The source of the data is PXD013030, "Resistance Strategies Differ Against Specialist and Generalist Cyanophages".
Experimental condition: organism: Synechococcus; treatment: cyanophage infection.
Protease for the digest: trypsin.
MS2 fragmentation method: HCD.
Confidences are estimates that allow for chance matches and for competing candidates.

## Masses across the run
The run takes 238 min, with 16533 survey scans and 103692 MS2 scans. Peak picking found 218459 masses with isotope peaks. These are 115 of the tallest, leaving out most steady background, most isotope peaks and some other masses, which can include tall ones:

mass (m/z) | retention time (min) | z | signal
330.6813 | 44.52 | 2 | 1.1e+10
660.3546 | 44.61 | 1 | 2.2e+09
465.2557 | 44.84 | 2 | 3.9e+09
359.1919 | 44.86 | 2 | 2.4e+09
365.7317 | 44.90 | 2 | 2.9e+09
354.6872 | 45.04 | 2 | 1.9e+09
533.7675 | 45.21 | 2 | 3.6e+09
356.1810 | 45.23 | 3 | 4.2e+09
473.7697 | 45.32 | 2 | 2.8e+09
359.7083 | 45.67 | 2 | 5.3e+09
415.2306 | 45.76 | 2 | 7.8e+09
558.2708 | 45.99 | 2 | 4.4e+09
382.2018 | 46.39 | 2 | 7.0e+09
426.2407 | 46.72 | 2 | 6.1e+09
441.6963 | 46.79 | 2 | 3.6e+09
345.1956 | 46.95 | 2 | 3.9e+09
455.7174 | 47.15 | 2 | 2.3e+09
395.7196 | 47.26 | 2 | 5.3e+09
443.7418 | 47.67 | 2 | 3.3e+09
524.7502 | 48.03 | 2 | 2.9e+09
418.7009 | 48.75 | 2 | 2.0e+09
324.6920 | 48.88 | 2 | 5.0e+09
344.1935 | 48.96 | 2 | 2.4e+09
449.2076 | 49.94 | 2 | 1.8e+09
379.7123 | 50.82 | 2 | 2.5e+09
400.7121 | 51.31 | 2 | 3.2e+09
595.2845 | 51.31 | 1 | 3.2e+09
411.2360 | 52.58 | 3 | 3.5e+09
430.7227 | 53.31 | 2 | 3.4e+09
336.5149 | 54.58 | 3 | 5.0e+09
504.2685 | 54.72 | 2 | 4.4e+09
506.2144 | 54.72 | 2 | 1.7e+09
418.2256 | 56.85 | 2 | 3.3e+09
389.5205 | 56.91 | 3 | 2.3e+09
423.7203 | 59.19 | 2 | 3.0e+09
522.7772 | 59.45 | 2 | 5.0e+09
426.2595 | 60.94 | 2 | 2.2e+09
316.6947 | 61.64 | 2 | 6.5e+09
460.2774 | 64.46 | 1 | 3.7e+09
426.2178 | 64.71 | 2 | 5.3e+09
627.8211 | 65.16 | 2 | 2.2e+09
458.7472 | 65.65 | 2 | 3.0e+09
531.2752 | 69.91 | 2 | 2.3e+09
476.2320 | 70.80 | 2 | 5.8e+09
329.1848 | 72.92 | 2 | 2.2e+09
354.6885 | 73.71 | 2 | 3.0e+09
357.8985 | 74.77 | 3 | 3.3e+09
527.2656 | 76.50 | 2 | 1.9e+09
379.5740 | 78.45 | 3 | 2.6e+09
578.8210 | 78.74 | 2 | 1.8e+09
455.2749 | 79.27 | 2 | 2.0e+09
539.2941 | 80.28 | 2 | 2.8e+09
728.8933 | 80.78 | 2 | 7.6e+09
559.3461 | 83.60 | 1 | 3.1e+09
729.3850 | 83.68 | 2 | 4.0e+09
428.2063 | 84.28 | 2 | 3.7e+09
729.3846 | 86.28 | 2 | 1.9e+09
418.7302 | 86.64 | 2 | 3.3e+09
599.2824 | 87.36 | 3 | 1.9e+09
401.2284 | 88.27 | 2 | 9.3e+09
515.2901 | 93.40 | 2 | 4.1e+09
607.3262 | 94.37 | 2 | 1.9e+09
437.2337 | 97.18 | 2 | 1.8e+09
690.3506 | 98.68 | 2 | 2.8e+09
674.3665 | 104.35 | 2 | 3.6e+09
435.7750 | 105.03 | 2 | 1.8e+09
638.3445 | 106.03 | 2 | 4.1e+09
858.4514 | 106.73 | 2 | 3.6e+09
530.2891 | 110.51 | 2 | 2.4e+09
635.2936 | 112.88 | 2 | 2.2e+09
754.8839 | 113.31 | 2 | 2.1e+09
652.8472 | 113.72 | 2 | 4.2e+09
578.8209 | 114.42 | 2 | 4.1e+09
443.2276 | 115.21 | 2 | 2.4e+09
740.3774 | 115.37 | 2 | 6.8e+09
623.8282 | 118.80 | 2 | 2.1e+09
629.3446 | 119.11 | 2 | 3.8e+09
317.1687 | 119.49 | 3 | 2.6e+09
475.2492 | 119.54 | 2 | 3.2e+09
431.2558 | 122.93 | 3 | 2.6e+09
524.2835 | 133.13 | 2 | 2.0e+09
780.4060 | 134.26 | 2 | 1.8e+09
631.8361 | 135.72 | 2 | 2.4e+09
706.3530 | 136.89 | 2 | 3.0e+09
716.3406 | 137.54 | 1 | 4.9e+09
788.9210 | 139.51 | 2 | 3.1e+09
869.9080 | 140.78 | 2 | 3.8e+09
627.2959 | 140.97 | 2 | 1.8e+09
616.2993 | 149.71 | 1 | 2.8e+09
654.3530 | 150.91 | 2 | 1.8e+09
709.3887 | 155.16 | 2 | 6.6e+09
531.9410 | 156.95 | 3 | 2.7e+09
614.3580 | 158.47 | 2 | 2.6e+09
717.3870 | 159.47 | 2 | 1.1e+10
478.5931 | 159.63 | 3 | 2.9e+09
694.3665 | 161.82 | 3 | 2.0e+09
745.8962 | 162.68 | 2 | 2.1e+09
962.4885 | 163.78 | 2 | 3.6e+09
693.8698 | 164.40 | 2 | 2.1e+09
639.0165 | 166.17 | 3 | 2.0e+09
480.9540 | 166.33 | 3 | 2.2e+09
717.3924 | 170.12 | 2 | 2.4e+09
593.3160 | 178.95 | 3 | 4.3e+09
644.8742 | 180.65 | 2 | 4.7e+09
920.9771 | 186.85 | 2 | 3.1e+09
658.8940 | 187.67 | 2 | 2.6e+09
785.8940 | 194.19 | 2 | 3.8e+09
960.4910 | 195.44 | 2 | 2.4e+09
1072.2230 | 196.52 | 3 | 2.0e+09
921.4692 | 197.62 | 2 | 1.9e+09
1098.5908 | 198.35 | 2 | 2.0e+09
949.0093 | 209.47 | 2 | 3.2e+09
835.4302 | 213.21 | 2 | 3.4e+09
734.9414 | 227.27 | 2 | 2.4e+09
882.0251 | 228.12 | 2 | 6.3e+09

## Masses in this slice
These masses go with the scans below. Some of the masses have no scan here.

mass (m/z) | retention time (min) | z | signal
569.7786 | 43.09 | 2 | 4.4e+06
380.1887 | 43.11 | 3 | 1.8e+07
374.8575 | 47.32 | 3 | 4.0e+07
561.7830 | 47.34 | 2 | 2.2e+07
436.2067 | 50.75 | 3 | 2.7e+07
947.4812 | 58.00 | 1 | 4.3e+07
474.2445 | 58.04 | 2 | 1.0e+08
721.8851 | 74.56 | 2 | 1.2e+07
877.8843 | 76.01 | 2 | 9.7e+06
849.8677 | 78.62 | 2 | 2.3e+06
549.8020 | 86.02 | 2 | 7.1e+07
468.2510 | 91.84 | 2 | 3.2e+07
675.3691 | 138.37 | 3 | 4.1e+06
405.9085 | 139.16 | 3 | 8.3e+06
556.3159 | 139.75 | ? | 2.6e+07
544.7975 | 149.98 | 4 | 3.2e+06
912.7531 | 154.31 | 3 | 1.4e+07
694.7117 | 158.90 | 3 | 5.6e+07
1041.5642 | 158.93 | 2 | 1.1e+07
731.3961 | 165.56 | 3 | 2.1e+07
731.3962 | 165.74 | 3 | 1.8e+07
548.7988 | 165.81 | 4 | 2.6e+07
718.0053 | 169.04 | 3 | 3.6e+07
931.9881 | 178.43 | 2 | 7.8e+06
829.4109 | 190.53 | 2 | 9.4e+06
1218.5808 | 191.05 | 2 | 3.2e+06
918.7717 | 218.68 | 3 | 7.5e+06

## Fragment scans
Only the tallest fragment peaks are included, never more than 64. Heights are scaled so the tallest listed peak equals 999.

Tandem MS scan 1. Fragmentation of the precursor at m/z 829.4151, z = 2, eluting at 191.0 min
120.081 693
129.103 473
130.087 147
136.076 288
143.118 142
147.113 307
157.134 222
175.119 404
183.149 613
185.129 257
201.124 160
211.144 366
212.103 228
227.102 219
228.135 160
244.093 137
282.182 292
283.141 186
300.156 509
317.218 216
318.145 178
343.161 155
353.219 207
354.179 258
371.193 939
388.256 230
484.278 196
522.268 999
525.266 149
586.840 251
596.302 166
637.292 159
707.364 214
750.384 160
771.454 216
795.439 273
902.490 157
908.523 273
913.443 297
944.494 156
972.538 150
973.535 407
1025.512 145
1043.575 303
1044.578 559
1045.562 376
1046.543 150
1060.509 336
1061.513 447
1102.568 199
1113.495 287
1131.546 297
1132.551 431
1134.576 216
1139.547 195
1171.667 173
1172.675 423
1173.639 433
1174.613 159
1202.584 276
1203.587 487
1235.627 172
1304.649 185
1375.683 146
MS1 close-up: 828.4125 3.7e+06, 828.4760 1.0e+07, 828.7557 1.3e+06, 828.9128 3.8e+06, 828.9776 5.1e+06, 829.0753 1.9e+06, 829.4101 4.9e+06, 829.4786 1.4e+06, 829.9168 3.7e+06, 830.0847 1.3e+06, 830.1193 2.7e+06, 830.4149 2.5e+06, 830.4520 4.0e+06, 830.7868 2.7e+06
Assignment: NPAAMAEAMGQAVIAGR (prob. 0.90)
Annotation: 175.119 y1; 212.103 b2; 283.141 b3; 354.179 b4; 771.454 y8; 902.490 y9; 973.535 y10; 1102.568 y11; 1304.649 y13; 1375.683 y14
Likely interfering peptide: ALDAIKAEAAEAIAGLK, charge 2, m/z 827.97; its peaks: 147.113 y1; 185.129 b2; 300.156 b3; 317.218 y3; 371.193 b4; 388.256 y4; 484.278 b5; 972.538 y10; 1043.575 y11; 1171.667 y12

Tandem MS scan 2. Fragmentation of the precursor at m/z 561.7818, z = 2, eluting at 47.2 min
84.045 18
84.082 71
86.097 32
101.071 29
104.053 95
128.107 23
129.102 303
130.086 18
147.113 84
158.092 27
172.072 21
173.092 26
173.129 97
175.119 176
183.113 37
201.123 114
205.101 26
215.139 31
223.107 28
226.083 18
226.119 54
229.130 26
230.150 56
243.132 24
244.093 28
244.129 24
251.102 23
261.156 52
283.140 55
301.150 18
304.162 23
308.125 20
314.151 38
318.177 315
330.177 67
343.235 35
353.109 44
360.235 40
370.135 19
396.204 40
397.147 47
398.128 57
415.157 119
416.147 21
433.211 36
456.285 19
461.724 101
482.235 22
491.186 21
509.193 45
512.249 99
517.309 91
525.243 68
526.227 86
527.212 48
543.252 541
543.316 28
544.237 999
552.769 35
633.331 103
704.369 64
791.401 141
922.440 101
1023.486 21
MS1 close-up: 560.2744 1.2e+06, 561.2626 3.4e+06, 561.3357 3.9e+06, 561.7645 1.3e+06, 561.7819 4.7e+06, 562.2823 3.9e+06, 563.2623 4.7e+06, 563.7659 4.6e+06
Assignment: VTMSAGTDGKR (prob. 0.99)
Annotation: 84.082 immonium K-NH3; 104.053 immonium M; 158.092 y1-NH3; 173.129 a2; 175.119 y1; 183.113 b2-H2O; 201.123 b2; 301.150 int(DGK); 314.151 b3-H2O; 360.235 y3; 396.204 y8++; 461.724 y9++; 512.249 y10++; 633.331 y6; 704.369 y7; 791.401 y8; 922.440 y9; 1023.486 y10

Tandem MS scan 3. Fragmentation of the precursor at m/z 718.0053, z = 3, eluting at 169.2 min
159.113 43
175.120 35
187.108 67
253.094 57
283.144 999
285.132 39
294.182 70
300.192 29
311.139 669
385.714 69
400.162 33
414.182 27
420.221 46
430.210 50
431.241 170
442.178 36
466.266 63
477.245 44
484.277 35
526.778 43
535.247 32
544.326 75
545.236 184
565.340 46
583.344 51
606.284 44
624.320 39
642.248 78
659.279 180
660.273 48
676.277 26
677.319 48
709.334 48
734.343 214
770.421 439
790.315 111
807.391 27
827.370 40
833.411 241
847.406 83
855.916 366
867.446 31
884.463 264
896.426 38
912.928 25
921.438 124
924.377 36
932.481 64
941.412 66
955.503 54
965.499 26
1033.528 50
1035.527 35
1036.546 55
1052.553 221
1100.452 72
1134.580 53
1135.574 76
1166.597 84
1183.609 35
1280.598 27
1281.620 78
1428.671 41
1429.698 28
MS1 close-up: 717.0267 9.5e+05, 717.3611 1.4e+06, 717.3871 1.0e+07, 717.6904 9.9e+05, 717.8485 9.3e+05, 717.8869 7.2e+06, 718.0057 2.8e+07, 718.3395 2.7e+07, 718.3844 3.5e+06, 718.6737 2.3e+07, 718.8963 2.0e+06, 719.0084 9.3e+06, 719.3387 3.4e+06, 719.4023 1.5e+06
Assignment: YFMPGQFDNPANPEIHFK (prob. 0.99)
Annotation: 283.144 a2; 285.132 int(HF); 294.182 y2; 311.139 b2; 385.714 y6++; 414.182 a3; 430.210 int(PGQF); 431.241 y3; 442.178 b3; 477.245 int(PEIH); 526.778 y9++; 544.326 y4; 545.236 int(PGQFD); 659.279 int(PGQFDN); 770.421 y6; 807.391 y14++; 847.406 y15-NH3++; 855.916 y15++; 884.463 y7; 912.928 y16-NH3++; 921.438 y16++; 955.503 y8; 1035.527 y9-NH3; 1052.553 y9; 1100.452 b9; 1166.597 y10; 1281.620 y11

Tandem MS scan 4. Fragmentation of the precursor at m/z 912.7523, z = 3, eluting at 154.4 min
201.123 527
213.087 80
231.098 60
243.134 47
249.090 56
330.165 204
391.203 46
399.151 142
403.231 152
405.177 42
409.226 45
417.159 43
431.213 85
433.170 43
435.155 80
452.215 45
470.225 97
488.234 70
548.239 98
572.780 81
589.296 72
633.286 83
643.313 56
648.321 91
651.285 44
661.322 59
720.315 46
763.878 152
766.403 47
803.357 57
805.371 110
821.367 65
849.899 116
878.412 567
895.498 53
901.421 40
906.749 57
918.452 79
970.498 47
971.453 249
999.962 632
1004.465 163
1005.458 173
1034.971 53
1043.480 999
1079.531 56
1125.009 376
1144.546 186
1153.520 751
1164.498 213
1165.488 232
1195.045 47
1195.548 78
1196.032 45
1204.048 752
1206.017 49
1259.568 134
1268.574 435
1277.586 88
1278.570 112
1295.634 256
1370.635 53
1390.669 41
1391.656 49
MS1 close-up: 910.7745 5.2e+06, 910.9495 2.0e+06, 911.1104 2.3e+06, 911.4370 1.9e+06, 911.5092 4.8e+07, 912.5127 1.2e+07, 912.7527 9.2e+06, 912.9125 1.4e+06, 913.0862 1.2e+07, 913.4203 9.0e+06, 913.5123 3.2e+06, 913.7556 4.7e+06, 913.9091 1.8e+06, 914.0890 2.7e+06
Assignment: SLETGYSGWGGDRPEPELSEADIDR (prob. 0.99)
Annotation: 201.123 b2; 213.087 int(ET-H2O); 231.098 int(ET); 243.134 int(LE); 330.165 b3; 403.231 y3; 431.213 b4; 470.225 b5-H2O; 488.234 b5; 572.780 y10++; 589.296 y5; 633.286 b6-H2O; 720.315 b7-H2O; 763.878 y13++; 805.371 y7; 849.899 y15++; 878.412 y16++; 901.421 y8-NH3; 906.749 precursor-H2O+++; 918.452 y8; 971.453 y17++; 999.962 y18++; 1034.971 y19-NH3++; 1043.480 y19++; 1125.009 y20++; 1144.546 y10; 1153.520 y21++; 1195.045 y22-H2O++; 1195.548 y22-H2O++ M+1; 1204.048 y22++; 1259.568 y23-H2O++; 1268.574 y23++; 1370.635 y12

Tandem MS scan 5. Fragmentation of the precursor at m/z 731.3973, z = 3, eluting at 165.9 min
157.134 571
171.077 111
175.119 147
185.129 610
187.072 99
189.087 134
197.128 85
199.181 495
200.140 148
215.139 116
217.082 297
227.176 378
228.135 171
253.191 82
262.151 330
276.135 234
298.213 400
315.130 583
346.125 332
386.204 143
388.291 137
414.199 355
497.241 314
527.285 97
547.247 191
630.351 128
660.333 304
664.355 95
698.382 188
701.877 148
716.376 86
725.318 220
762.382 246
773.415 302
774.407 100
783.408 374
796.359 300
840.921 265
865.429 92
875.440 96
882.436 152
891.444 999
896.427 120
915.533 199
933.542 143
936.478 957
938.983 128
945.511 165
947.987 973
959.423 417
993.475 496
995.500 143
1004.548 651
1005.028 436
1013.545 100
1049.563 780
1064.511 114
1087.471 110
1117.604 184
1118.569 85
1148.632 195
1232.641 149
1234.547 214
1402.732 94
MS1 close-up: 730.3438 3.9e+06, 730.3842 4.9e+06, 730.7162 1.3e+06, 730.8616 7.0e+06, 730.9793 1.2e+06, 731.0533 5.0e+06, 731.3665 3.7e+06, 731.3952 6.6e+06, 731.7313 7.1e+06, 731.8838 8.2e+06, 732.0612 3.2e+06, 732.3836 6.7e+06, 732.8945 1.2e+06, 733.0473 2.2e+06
Assignment: ALILTDYGIDEEKDIDKLK (prob. 0.99)
Annotation: 157.134 a2; 185.129 b2; 298.213 b3; 388.291 y3; 664.355 y11-H2O++; 701.877 y12++; 774.407 y13-H2O++; 783.408 y13++; 840.921 y14++; 882.436 y15-H2O++; 891.444 y15++; 938.983 y16-H2O++; 947.987 y16++; 1117.604 y9; 1232.641 y10; 1402.732 y12

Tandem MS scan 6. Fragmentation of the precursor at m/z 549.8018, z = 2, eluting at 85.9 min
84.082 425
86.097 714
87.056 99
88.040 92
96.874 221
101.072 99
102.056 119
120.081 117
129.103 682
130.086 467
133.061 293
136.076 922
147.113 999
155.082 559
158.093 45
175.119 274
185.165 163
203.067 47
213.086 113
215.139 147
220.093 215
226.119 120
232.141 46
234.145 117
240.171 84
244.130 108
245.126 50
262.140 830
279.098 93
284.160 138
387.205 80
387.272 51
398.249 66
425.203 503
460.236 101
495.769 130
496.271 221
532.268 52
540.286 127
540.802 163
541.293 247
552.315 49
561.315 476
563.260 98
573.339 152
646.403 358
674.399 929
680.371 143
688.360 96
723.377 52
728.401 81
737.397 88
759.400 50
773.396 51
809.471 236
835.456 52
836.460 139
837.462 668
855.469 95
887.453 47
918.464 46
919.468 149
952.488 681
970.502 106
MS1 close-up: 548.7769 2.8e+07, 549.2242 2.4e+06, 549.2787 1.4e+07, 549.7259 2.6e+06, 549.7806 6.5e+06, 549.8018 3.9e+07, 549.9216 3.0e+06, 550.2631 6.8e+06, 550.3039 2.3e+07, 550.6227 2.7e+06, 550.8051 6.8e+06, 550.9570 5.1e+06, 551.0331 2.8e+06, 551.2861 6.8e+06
Assignment: RALGYIYDK (prob. 0.99)
Annotation: 84.082 immonium K-NH3; 86.097 immonium L/I; 88.040 immonium D; 129.103 y1-H2O; 130.086 y1-NH3; 136.076 immonium Y; 147.113 y1; 244.130 y2-H2O; 262.140 y2; 279.098 int(YD); 398.249 b4; 425.203 y3; 540.802 precursor-H2O++; 541.293 precursor-NH3++; 561.315 b5; 646.403 a6; 674.399 b6; 809.471 a7; 837.462 b7; 952.488 b8

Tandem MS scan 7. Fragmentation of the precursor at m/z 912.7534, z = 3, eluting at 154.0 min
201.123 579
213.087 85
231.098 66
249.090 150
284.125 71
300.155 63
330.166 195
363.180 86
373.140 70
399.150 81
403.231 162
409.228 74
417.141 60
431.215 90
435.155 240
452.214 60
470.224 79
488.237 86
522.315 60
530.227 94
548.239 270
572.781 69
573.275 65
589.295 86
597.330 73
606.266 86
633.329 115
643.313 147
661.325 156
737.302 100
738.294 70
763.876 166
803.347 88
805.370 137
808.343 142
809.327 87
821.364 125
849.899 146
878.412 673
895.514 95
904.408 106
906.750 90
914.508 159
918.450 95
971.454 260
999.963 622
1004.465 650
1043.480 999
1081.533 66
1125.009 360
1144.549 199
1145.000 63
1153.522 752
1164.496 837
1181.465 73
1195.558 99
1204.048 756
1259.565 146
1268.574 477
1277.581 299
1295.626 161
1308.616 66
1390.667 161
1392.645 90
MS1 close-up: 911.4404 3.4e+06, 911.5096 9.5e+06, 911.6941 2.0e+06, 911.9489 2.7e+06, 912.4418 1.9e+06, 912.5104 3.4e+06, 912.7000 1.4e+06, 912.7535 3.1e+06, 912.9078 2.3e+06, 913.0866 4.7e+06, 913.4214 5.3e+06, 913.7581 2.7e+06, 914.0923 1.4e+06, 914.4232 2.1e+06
Same precursor as scan 4 and at about the same time. Shared peaks include scan 4's y16++, y17++, y18++, y19++, y20++, y21++, y22++ and y23++.
Assignment: SLETGYSGWGGDRPEPELSEADIDR (prob. 0.99)
Annotation: 201.123 b2; 213.087 int(ET-H2O); 231.098 int(ET); 300.155 int(ADI); 330.166 b3; 403.231 y3; 431.215 b4; 470.224 b5-H2O; 488.237 b5; 572.781 y10++; 589.295 y5; 763.876 y13++; 805.370 y7; 849.899 y15++; 878.412 y16++; 906.750 precursor-H2O+++; 918.450 y8; 971.454 y17++; 999.963 y18++; 1043.480 y19++; 1125.009 y20++; 1144.549 y10; 1145.000 y21-NH3++; 1153.522 y21++; 1204.048 y22++; 1259.565 y23-H2O++; 1268.574 y23++

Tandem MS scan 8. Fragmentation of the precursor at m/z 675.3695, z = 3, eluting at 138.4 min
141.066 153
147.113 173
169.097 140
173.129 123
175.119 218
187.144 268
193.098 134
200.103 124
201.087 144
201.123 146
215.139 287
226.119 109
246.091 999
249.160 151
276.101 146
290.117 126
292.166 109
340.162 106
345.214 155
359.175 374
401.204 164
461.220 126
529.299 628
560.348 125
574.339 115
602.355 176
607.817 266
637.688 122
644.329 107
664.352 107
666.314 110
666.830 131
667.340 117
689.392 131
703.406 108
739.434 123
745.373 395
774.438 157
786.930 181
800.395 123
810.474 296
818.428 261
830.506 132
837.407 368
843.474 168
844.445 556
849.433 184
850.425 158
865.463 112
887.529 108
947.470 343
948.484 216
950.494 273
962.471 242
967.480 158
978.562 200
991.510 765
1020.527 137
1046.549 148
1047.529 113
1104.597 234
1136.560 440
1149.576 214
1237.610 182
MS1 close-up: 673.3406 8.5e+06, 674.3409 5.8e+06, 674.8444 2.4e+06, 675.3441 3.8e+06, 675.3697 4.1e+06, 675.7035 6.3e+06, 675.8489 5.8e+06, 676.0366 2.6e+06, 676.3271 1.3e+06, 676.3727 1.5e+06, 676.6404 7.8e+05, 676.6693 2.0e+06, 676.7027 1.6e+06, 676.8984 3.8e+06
Assignment: LKVSDPVAPAVEEETGAAIK (prob. 0.90)
Annotation: 147.113 y1; 401.204 y8-NH3++; 607.817 y12++; 739.434 b7; 810.474 b8; 818.428 y8; 947.470 y9; 978.562 b10

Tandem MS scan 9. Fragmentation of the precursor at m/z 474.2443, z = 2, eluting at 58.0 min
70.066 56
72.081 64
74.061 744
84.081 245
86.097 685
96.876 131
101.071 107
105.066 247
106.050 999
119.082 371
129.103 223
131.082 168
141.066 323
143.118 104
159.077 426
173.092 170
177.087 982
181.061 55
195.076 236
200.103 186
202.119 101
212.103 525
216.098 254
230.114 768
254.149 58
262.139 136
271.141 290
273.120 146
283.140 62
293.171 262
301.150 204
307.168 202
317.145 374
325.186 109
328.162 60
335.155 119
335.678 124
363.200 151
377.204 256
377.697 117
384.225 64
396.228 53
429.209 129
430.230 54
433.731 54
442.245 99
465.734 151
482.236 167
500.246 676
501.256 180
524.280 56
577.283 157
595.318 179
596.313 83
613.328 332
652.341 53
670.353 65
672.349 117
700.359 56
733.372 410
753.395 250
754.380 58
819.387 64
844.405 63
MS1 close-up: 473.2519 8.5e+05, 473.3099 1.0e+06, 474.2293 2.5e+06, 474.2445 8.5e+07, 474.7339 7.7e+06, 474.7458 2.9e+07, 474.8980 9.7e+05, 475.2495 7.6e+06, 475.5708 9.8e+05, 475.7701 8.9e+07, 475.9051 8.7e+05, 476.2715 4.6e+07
Assignment: TQAQAIGTAS (prob. 0.99)
Annotation: 74.061 a1; 86.097 immonium L/I; 101.071 immonium Q; 106.050 y1; 159.077 y2-H2O; 173.092 int(TA); 177.087 y2; 200.103 int(QA); 202.119 a2; 212.103 b2-H2O; 230.114 b2; 271.141 int(AQA); 283.140 b3-H2O; 301.150 b3; 317.145 y4-H2O; 328.162 int(QAQ); 335.155 y4; 384.225 int(AQAI); 429.209 b4; 430.230 y5-H2O; 465.734 precursor-NH3++; 482.236 b5-H2O; 500.246 b5; 595.318 b6-H2O; 613.328 b6; 652.341 b7-H2O; 670.353 b7; 700.359 y8-H2O; 753.395 b8-H2O; 754.380 b8-NH3

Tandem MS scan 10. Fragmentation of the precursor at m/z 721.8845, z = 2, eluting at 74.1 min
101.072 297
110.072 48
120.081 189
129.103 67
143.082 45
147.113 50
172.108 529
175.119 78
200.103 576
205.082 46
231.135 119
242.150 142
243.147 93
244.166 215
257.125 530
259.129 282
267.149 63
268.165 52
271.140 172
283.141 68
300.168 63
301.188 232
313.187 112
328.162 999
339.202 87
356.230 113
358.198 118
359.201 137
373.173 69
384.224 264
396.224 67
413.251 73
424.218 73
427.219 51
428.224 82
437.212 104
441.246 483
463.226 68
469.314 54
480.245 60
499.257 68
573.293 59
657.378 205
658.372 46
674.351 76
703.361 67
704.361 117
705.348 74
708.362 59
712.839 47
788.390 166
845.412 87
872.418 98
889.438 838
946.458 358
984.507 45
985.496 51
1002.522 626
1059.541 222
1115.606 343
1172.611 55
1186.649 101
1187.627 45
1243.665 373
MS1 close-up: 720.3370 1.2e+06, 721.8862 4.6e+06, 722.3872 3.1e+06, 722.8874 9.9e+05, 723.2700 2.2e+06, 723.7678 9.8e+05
Assignment: AAGGALITNTNSQPK (prob. 0.75) or something else (prob. 0.25)
Annotation: 101.072 immonium Q; 129.103 y1-H2O; 143.082 b2; 147.113 y1; 172.108 a3; 200.103 b3; 242.150 int(GAL); 244.166 y2; 257.125 b4; 300.168 a5; 328.162 b5; 413.251 a6; 441.246 b6; 674.351 y6; 788.390 y7; 872.418 y8-NH3; 889.438 y8; 984.507 b11; 985.496 y9-NH3; 1002.522 y9; 1115.606 y10; 1186.649 y11; 1243.665 y12

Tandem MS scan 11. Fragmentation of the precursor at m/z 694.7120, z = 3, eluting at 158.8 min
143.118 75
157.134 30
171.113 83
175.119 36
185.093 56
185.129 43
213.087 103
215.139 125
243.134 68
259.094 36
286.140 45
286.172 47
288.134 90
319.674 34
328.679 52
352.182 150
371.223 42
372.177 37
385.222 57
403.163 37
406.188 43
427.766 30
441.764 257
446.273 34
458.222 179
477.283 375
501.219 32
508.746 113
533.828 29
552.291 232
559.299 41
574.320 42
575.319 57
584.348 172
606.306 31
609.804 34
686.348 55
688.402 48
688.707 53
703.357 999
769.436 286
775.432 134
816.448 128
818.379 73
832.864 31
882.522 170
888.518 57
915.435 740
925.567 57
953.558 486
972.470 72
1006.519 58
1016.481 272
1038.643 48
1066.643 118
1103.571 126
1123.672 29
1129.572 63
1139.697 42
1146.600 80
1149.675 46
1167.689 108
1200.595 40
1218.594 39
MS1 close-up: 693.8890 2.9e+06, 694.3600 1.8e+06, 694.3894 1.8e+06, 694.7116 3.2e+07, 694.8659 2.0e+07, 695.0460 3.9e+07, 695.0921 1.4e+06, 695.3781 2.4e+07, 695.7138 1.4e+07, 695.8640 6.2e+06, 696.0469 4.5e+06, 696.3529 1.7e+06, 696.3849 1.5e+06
Assignment: FRPASPILAITPDPTVAC(cam)R (prob. 0.99)
Annotation: 143.118 int(VA-CO); 157.134 int(LA-CO); 171.113 int(VA); 175.119 y1; 185.093 int(SP); 185.129 int(LA); 213.087 int(PD); 215.139 int(IT); 319.674 b6-H2O++; 328.679 b6++; 352.182 y6++; 385.222 b7++; 406.188 y3; 441.764 b8++; 458.222 y8++; 477.283 b9++; 508.746 y9++; 533.828 b10++; 559.299 b5; 584.348 b11++; 606.306 y5; 688.707 precursor-H2O+++; 703.357 y6; 769.436 b7; 818.379 y7; 882.522 b8; 915.435 y8; 925.567 a9; 953.558 b9; 1016.481 y9; 1038.643 a10; 1066.643 b10; 1129.572 y10; 1139.697 a11; 1149.675 b11-H2O; 1167.689 b11; 1200.595 y11

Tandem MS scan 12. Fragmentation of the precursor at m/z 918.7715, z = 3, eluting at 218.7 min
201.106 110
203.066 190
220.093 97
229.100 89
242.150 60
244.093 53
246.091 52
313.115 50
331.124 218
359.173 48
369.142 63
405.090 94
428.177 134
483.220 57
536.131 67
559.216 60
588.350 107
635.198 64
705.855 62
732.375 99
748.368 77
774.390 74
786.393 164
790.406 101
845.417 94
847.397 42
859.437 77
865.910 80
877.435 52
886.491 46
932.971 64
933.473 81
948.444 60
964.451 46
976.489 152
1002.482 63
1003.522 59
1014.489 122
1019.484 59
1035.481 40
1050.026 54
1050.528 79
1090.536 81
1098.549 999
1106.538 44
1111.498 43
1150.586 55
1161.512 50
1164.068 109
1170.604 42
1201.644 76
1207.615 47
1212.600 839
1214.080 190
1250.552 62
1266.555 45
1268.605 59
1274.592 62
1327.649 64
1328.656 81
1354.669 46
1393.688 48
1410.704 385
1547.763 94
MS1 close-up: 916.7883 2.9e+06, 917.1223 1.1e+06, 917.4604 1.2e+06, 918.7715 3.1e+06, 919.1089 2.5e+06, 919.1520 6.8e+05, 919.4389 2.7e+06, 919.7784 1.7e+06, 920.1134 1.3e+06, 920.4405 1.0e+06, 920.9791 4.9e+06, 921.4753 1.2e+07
Assignment: SDQPMPFSFGLHPYFNVSDLAQTR (prob. 0.99)
Annotation: 201.106 int(PM-CO); 203.066 b2; 229.100 int(PM); 244.093 int(DQ); 313.115 b3-H2O; 331.124 b3; 428.177 b4; 559.216 b5; 588.350 y5; 705.855 y12++; 774.390 y13++; 790.406 y7; 859.437 y15++; 932.971 y16++; 933.473 y16++ M+1; 976.489 y17++; 1003.522 y9; 1050.026 y18++; 1050.528 y18++ M+1; 1098.549 y19++; 1150.586 y10; 1164.068 y20++; 1212.600 y21++; 1393.688 y12-NH3; 1410.704 y12; 1547.763 y13

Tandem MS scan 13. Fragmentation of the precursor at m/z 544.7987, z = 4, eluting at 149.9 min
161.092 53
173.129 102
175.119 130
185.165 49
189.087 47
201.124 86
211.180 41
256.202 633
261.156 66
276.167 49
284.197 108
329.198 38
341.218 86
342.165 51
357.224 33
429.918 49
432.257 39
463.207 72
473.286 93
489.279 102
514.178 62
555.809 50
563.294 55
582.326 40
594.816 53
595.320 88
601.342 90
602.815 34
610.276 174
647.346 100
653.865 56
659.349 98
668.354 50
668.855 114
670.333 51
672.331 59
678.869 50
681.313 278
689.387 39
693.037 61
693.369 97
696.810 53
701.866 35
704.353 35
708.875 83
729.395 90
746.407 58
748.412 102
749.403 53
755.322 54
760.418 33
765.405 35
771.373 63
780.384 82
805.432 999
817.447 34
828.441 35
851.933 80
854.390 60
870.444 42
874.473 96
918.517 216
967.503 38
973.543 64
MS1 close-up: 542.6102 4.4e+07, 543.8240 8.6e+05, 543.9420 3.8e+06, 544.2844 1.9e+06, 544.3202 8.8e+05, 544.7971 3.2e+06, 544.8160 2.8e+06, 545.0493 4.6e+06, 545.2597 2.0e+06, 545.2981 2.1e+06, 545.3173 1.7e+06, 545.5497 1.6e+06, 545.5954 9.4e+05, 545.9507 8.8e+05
Assignment: VTVRW(ox)PDPVHVNITGGGVTR (prob. 0.65) or VTVRWP(ox)DPVHVNITGGGVTR (prob. 0.05) or something else (prob. 0.30)
Annotation for the leading candidate: 173.129 a2; 175.119 y1; 201.124 b2; 276.167 y2; 357.224 y3-H2O; 432.257 y4; 489.279 y5; 555.809 y11++; 563.294 b15+++; 647.346 y7; 653.865 y13++; 659.349 y18+++; 693.037 y19+++; 693.369 y19+++ M+1; 708.875 b12++; 765.405 b13++; 851.933 y16-H2O++; 870.444 b7; 874.473 y9; 967.503 b8; 973.543 y10

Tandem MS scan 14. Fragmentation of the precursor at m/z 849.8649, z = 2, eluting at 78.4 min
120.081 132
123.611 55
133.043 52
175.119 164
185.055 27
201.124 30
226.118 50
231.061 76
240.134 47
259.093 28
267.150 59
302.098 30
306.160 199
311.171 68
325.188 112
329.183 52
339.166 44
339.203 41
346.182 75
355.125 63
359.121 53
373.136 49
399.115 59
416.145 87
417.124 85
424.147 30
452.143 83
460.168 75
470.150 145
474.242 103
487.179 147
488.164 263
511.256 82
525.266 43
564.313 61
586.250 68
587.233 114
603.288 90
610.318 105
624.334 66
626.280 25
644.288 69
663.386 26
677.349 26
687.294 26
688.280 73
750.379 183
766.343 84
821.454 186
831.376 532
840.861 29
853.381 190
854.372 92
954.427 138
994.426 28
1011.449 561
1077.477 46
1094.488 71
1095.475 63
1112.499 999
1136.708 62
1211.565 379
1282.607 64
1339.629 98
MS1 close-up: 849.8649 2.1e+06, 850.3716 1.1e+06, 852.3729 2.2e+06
Assignment: DDQ(deam)GAVTGTSYEQGNR (prob. 0.95)
Annotation: 175.119 y1; 201.124 int(VT); 231.061 b2; 302.098 int(DQ(deam)G); 329.183 int(GAVT); 346.182 y3; 373.136 int(DQ(deam)GA); 399.115 b4-H2O; 417.124 b4; 460.168 a5; 470.150 b5-H2O; 474.242 y4; 488.164 b5; 587.233 b6; 603.288 y5; 688.280 b7; 766.343 y6; 840.861 precursor-H2O++; 853.381 y7; 954.427 y8; 994.426 y9-NH3; 1011.449 y9; 1094.488 y10-H2O; 1095.475 y10-NH3; 1112.499 y10; 1211.565 y11; 1282.607 y12; 1339.629 y13

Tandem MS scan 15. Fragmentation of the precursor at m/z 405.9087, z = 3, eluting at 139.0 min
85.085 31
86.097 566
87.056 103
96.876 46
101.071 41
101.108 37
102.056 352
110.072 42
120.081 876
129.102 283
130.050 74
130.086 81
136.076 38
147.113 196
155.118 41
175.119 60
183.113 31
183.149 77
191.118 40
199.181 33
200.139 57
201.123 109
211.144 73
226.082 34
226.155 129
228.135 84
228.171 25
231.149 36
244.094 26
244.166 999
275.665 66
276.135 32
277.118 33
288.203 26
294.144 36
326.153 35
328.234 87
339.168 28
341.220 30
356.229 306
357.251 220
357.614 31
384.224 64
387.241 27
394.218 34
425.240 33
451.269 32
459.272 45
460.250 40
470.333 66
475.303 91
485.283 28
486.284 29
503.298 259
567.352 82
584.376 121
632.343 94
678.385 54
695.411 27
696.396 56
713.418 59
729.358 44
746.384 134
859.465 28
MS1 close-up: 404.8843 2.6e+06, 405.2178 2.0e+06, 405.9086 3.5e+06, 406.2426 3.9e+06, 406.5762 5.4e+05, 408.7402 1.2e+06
Assignment: KVGAFENLLPK (prob. 0.99)
Annotation: 86.097 immonium L/I; 87.056 immonium N; 101.108 a1; 102.056 immonium E; 120.081 immonium F; 129.102 y1-H2O; 130.086 y1-NH3; 147.113 y1; 200.139 int(NL-CO); 211.144 b2-NH3; 226.082 int(EN-H2O); 226.155 y2-H2O; 228.135 int(NL); 228.171 b2; 244.094 int(EN); 244.166 y2; 276.135 int(GAF); 277.118 int(FE); 328.234 a4; 341.220 int(NLL); 356.229 b4; 357.251 y3; 470.333 y4; 475.303 a5; 485.283 b5-H2O; 503.298 b5; 567.352 y5-NH3; 584.376 y5; 632.343 b6; 695.411 y6-H2O; 696.396 y6-NH3; 713.418 y6; 729.358 b7-NH3; 746.384 b7; 859.465 b8

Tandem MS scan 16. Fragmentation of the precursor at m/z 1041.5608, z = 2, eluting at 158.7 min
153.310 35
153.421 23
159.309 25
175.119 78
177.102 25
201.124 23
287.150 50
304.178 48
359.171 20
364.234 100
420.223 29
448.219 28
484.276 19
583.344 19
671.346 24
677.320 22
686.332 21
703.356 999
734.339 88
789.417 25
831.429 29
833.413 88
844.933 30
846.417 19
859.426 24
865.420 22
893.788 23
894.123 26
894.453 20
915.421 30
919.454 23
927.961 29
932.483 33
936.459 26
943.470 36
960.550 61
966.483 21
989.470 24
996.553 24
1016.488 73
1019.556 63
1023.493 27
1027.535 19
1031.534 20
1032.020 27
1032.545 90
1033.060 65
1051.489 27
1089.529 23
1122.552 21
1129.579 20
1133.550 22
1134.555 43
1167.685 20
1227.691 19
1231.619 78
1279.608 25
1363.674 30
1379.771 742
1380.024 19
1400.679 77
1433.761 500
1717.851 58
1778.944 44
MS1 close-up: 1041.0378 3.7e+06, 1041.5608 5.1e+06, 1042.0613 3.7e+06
Same neutral mass as scan 11, in a different charge state and at about the same time. Shared peaks include that scan's b11, y1, y6, y9 and y10.
Assignment: FRPASPILAITPDPTVAC(cam)R (prob. 0.90)
Annotation: 175.119 y1; 201.124 int(TV); 287.150 b2-NH3; 304.178 b2; 686.332 y6-NH3; 703.356 y6; 1016.488 y9; 1032.545 precursor-H2O++; 1033.060 precursor-NH3++; 1129.579 y10; 1167.685 b11; 1379.771 b13; 1778.944 y17

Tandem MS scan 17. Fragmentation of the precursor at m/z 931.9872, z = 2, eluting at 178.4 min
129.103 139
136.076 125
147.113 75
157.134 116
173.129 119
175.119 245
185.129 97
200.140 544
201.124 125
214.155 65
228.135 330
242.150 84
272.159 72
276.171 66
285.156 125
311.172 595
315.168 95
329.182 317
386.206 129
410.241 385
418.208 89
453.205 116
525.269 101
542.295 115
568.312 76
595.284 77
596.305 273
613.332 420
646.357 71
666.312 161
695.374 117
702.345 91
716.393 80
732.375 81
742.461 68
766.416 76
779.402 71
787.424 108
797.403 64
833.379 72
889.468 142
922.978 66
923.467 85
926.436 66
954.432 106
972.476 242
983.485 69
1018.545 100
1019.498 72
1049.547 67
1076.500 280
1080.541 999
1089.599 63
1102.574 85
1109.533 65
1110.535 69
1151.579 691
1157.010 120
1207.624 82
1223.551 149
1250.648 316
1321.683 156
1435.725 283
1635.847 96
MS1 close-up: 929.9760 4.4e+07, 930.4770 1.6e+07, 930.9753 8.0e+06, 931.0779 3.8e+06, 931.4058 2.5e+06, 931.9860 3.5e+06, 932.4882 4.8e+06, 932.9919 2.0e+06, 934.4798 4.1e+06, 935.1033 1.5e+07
Assignment: unknown

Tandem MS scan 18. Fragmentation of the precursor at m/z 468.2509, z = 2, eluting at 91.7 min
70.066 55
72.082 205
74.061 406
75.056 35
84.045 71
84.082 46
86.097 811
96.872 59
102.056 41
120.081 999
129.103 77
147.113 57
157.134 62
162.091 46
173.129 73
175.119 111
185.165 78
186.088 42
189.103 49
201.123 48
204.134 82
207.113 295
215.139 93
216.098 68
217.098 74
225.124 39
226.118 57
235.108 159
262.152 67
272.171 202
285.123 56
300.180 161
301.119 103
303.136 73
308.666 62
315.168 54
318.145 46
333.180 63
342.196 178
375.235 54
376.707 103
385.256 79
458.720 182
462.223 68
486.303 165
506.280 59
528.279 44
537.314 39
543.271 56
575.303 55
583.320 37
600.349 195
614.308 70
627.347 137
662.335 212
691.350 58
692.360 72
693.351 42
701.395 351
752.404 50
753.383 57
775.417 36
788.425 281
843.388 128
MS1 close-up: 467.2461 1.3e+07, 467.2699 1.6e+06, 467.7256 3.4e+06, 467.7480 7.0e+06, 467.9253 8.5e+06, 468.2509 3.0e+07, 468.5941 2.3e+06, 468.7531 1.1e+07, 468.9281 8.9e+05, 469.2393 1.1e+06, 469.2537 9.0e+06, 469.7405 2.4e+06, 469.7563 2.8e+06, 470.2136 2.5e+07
Assignment: FSTNTLPR (prob. 0.99)
Annotation: 70.066 immonium P; 74.061 immonium T; 86.097 immonium L/I; 120.081 immonium F; 175.119 y1; 207.113 a2; 215.139 int(TL); 216.098 int(TN); 217.098 b2-H2O; 235.108 b2; 272.171 y2; 318.145 b3-H2O; 342.196 y6-H2O++; 385.256 y3; 486.303 y4; 583.320 y5-NH3; 600.349 y5; 701.395 y6; 788.425 y7

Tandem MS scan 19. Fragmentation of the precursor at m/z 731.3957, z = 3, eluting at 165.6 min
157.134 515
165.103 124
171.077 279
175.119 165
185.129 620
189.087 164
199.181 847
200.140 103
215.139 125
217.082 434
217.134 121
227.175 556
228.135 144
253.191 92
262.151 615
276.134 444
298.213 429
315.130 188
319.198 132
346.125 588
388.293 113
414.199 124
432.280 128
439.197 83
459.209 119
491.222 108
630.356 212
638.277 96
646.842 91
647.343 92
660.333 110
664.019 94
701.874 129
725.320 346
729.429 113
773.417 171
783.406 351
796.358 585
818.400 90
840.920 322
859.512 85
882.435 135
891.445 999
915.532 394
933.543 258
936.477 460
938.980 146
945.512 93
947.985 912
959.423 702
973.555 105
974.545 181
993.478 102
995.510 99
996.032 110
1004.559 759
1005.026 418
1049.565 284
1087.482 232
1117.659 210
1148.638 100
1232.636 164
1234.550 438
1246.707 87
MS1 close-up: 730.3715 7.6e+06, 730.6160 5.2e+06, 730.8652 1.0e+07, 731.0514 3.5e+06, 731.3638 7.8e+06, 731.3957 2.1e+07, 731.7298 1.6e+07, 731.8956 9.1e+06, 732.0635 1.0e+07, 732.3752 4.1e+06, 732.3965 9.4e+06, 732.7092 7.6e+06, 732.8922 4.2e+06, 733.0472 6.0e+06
Same precursor as scan 5 and at about the same time. The peaks in common include scan 5's b3, y3, y10, y12++, y13++, y14++, y15++ and y16++.
Assignment: ALILTDYGIDEEKDIDKLK (prob. 0.99)
Annotation: 157.134 a2; 185.129 b2; 298.213 b3; 388.293 y3; 701.874 y12++; 783.406 y13++; 840.920 y14++; 882.435 y15-H2O++; 891.445 y15++; 938.980 y16-H2O++; 947.985 y16++; 1232.636 y10

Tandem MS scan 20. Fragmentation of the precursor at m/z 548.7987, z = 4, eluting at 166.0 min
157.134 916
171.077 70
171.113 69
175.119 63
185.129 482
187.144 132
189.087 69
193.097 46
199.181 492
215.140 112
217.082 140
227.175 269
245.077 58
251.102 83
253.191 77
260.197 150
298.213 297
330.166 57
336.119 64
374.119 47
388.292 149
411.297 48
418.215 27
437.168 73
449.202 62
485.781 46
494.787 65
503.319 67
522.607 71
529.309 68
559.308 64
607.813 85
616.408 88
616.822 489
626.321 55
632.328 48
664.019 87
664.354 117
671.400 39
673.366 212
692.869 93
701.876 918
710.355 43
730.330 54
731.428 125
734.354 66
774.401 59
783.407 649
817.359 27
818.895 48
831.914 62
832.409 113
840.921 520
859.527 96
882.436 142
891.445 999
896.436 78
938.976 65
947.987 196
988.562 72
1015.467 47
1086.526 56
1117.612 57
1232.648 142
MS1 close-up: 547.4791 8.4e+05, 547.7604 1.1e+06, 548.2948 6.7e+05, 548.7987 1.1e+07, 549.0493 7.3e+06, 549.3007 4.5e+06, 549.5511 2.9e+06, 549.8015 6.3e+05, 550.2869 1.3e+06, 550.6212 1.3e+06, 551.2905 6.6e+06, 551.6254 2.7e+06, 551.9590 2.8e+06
The same neutral mass as scan 19, at another charge and at about the same time. Recurring here: scan 19's b3, y3, y10, y12++, y13++, y14++, y15++ and y16++.
Assignment: ALILTDYGIDEEKDIDKLK (prob. 0.99)
Annotation: 157.134 a2; 171.113 int(GI); 185.129 b2; 187.144 int(LT-CO); 189.087 int(TD-CO); 199.181 int(LI-CO); 215.140 int(LT); 217.082 int(TD); 227.175 int(LI); 245.077 int(DE); 260.197 y2; 298.213 b3; 330.166 int(LTD); 336.119 int(DYG); 374.119 int(DEE); 388.292 y3; 411.297 b4; 437.168 int(TDYG); 449.202 int(DYGI); 485.781 y8-H2O++; 494.787 y8++; 503.319 y4; 522.607 y13+++; 559.308 y9++; 607.813 y10-H2O++; 616.408 y5; 616.822 y10++; 632.328 y16+++; 664.354 y11-H2O++; 673.366 y11++; 692.869 y12-H2O++; 701.876 y12++; 731.428 y6; 774.401 y13-H2O++; 783.407 y13++; 831.914 y14-H2O++; 832.409 y14-NH3++; 840.921 y14++; 859.527 y7; 882.436 y15-H2O++; 891.445 y15++; 938.976 y16-H2O++; 947.987 y16++; 988.562 y8; 1117.612 y9; 1232.648 y10

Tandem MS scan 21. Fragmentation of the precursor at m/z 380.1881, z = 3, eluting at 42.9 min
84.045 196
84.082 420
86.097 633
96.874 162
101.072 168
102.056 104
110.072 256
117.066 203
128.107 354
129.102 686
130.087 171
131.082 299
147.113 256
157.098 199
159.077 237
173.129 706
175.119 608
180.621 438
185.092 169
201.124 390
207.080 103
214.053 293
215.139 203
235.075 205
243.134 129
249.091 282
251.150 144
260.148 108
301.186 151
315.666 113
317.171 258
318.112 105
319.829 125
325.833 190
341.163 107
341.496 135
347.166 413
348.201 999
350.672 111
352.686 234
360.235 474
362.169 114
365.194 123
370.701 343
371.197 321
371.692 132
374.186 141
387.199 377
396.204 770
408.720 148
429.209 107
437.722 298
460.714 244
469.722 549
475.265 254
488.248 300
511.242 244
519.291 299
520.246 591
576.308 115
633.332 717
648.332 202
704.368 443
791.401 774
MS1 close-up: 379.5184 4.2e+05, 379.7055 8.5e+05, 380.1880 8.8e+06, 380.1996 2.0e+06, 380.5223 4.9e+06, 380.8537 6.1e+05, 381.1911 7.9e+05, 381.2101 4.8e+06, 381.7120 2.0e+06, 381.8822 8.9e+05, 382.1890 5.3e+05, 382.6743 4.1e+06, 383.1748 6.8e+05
Against scan 2, the neutral mass is about 15.99 Da heavier. Recurring here: scan 2's b2, y1, y3, y6, y7, y8 and y8++. Moved by the same mass, divided by the ion's charge: scan 2's y9++ to 469.722, y10++ to 520.246.
Assignment: VTM(ox)SAGTDGKR (prob. 0.99)
Annotation: 84.082 immonium K-NH3; 131.082 int(SA-CO); 159.077 int(SA); 173.129 a2; 175.119 y1; 180.621 y3++; 201.124 b2; 207.080 int(M(ox)S-CO); 235.075 int(M(ox)S); 249.091 int(TM(ox)); 317.171 y6++; 347.166 y10+++; 352.686 y7++; 360.235 y3; 374.186 precursor-H2O+++; 387.199 y8-H2O++; 396.204 y8++; 437.722 y9-CH4SO++; 460.714 y9-H2O++; 469.722 y9++; 475.265 y4; 488.248 y10-CH4SO++; 511.242 y10-H2O++; 520.246 y10++; 576.308 y5; 633.332 y6; 704.368 y7; 791.401 y8

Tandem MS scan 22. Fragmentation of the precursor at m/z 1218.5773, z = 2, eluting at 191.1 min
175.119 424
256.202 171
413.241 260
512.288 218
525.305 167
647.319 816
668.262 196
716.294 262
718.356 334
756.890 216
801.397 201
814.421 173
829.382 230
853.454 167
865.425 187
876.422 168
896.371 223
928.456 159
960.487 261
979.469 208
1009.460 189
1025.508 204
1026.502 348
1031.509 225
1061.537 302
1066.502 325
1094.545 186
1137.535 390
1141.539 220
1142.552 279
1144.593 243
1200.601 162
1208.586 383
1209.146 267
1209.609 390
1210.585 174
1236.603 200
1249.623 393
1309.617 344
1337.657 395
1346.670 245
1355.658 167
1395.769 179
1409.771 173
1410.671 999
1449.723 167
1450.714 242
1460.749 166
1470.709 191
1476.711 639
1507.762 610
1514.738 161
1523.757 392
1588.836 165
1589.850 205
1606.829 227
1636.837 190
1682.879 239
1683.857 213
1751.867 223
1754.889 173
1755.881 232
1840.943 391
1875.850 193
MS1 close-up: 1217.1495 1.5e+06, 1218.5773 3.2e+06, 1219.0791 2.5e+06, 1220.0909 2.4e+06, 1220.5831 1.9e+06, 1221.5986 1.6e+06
Assignment: NDGVNNADLITTAASNFAPDM(ox)IR (prob. 0.99)
Annotation: 175.119 y1; 413.241 int(ADLI); 647.319 y5; 668.262 b7-NH3; 718.356 y6; 865.425 y7; 896.371 b9-NH3; 979.469 y8; 1009.460 b10-NH3; 1066.502 y9; 1137.535 y10; 1208.586 y11; 1309.617 y12; 1346.670 y13-CH4SO; 1410.671 y13; 1523.757 y14; 1636.837 y15; 1751.867 y16

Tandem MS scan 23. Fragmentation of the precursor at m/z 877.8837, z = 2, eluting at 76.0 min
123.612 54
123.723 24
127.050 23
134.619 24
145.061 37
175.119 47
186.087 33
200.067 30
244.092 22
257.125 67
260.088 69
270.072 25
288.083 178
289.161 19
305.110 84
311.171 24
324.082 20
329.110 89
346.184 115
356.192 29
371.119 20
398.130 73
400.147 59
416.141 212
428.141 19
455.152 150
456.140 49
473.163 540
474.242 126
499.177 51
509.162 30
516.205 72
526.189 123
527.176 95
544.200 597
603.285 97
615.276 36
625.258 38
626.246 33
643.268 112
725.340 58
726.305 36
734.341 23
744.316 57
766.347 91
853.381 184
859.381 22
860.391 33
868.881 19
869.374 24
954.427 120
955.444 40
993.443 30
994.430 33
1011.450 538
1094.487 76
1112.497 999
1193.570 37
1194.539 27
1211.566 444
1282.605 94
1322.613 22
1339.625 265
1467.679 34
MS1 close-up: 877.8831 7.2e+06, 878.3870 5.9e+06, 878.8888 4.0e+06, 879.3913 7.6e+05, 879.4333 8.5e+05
Assignment: DD(cam)QGAVTGTSYEQGNR (prob. 0.35) or D(cam)DQGAVTGTSYEQGNR (prob. 0.30) or (cam)-DDQGAVTGTSYEQGNR (prob. 0.05) or something else (prob. 0.30)
Annotation for the leading candidate: 175.119 y1; 186.087 int(QG); 257.125 int(QGA); 260.088 a2; 270.072 b2-H2O; 288.083 b2; 289.161 y2; 346.184 y3; 356.192 int(QGAV); 398.130 b3-H2O; 416.141 b3; 455.152 b4-H2O; 456.140 b4-NH3; 473.163 b4; 474.242 y4; 516.205 a5; 526.189 b5-H2O; 527.176 b5-NH3; 544.200 b5; 603.285 y5; 615.276 a6; 625.258 b6-H2O; 626.246 b6-NH3; 643.268 b6; 725.340 y14-H2O++; 726.305 b7-H2O; 734.341 y14++; 744.316 b7; 766.347 y6; 853.381 y7; 868.881 precursor-H2O++; 869.374 precursor-NH3++; 954.427 y8; 993.443 y9-H2O; 994.430 y9-NH3; 1011.450 y9; 1094.487 y10-H2O; 1112.497 y10; 1194.539 y11-NH3; 1211.566 y11; 1282.605 y12; 1339.625 y13; 1467.679 y14

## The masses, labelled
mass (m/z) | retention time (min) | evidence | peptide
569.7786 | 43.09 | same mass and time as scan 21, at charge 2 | VTM(ox)SAGTDGKR
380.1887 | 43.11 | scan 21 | VTM(ox)SAGTDGKR
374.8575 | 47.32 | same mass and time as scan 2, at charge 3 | VTMSAGTDGKR
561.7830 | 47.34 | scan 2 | VTMSAGTDGKR
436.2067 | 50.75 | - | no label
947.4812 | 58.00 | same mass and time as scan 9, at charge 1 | TQAQAIGTAS
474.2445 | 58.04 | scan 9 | TQAQAIGTAS
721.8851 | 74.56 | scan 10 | AAGGALITNTNSQPK (uncertain)
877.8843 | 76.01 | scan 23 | DD(cam)QGAVTGTSYEQGNR (only a guess)
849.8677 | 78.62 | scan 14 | DDQ(deam)GAVTGTSYEQGNR
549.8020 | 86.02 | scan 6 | RALGYIYDK
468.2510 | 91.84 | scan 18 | FSTNTLPR
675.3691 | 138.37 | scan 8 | LKVSDPVAPAVEEETGAAIK
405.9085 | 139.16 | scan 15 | KVGAFENLLPK
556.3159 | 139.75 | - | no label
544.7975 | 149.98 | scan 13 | VTVRW(ox)PDPVHVNITGGGVTR (uncertain)
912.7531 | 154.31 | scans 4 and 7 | SLETGYSGWGGDRPEPELSEADIDR
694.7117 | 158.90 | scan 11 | FRPASPILAITPDPTVAC(cam)R
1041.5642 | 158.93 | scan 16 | FRPASPILAITPDPTVAC(cam)R
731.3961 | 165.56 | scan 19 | ALILTDYGIDEEKDIDKLK
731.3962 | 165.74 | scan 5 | ALILTDYGIDEEKDIDKLK
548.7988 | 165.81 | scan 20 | ALILTDYGIDEEKDIDKLK
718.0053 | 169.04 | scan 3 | YFMPGQFDNPANPEIHFK
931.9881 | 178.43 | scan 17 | no label
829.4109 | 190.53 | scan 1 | NPAAMAEAMGQAVIAGR
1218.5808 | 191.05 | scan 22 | NDGVNNADLITTAASNFAPDM(ox)IR
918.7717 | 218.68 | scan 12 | SDQPMPFSFGLHPYFNVSDLAQTR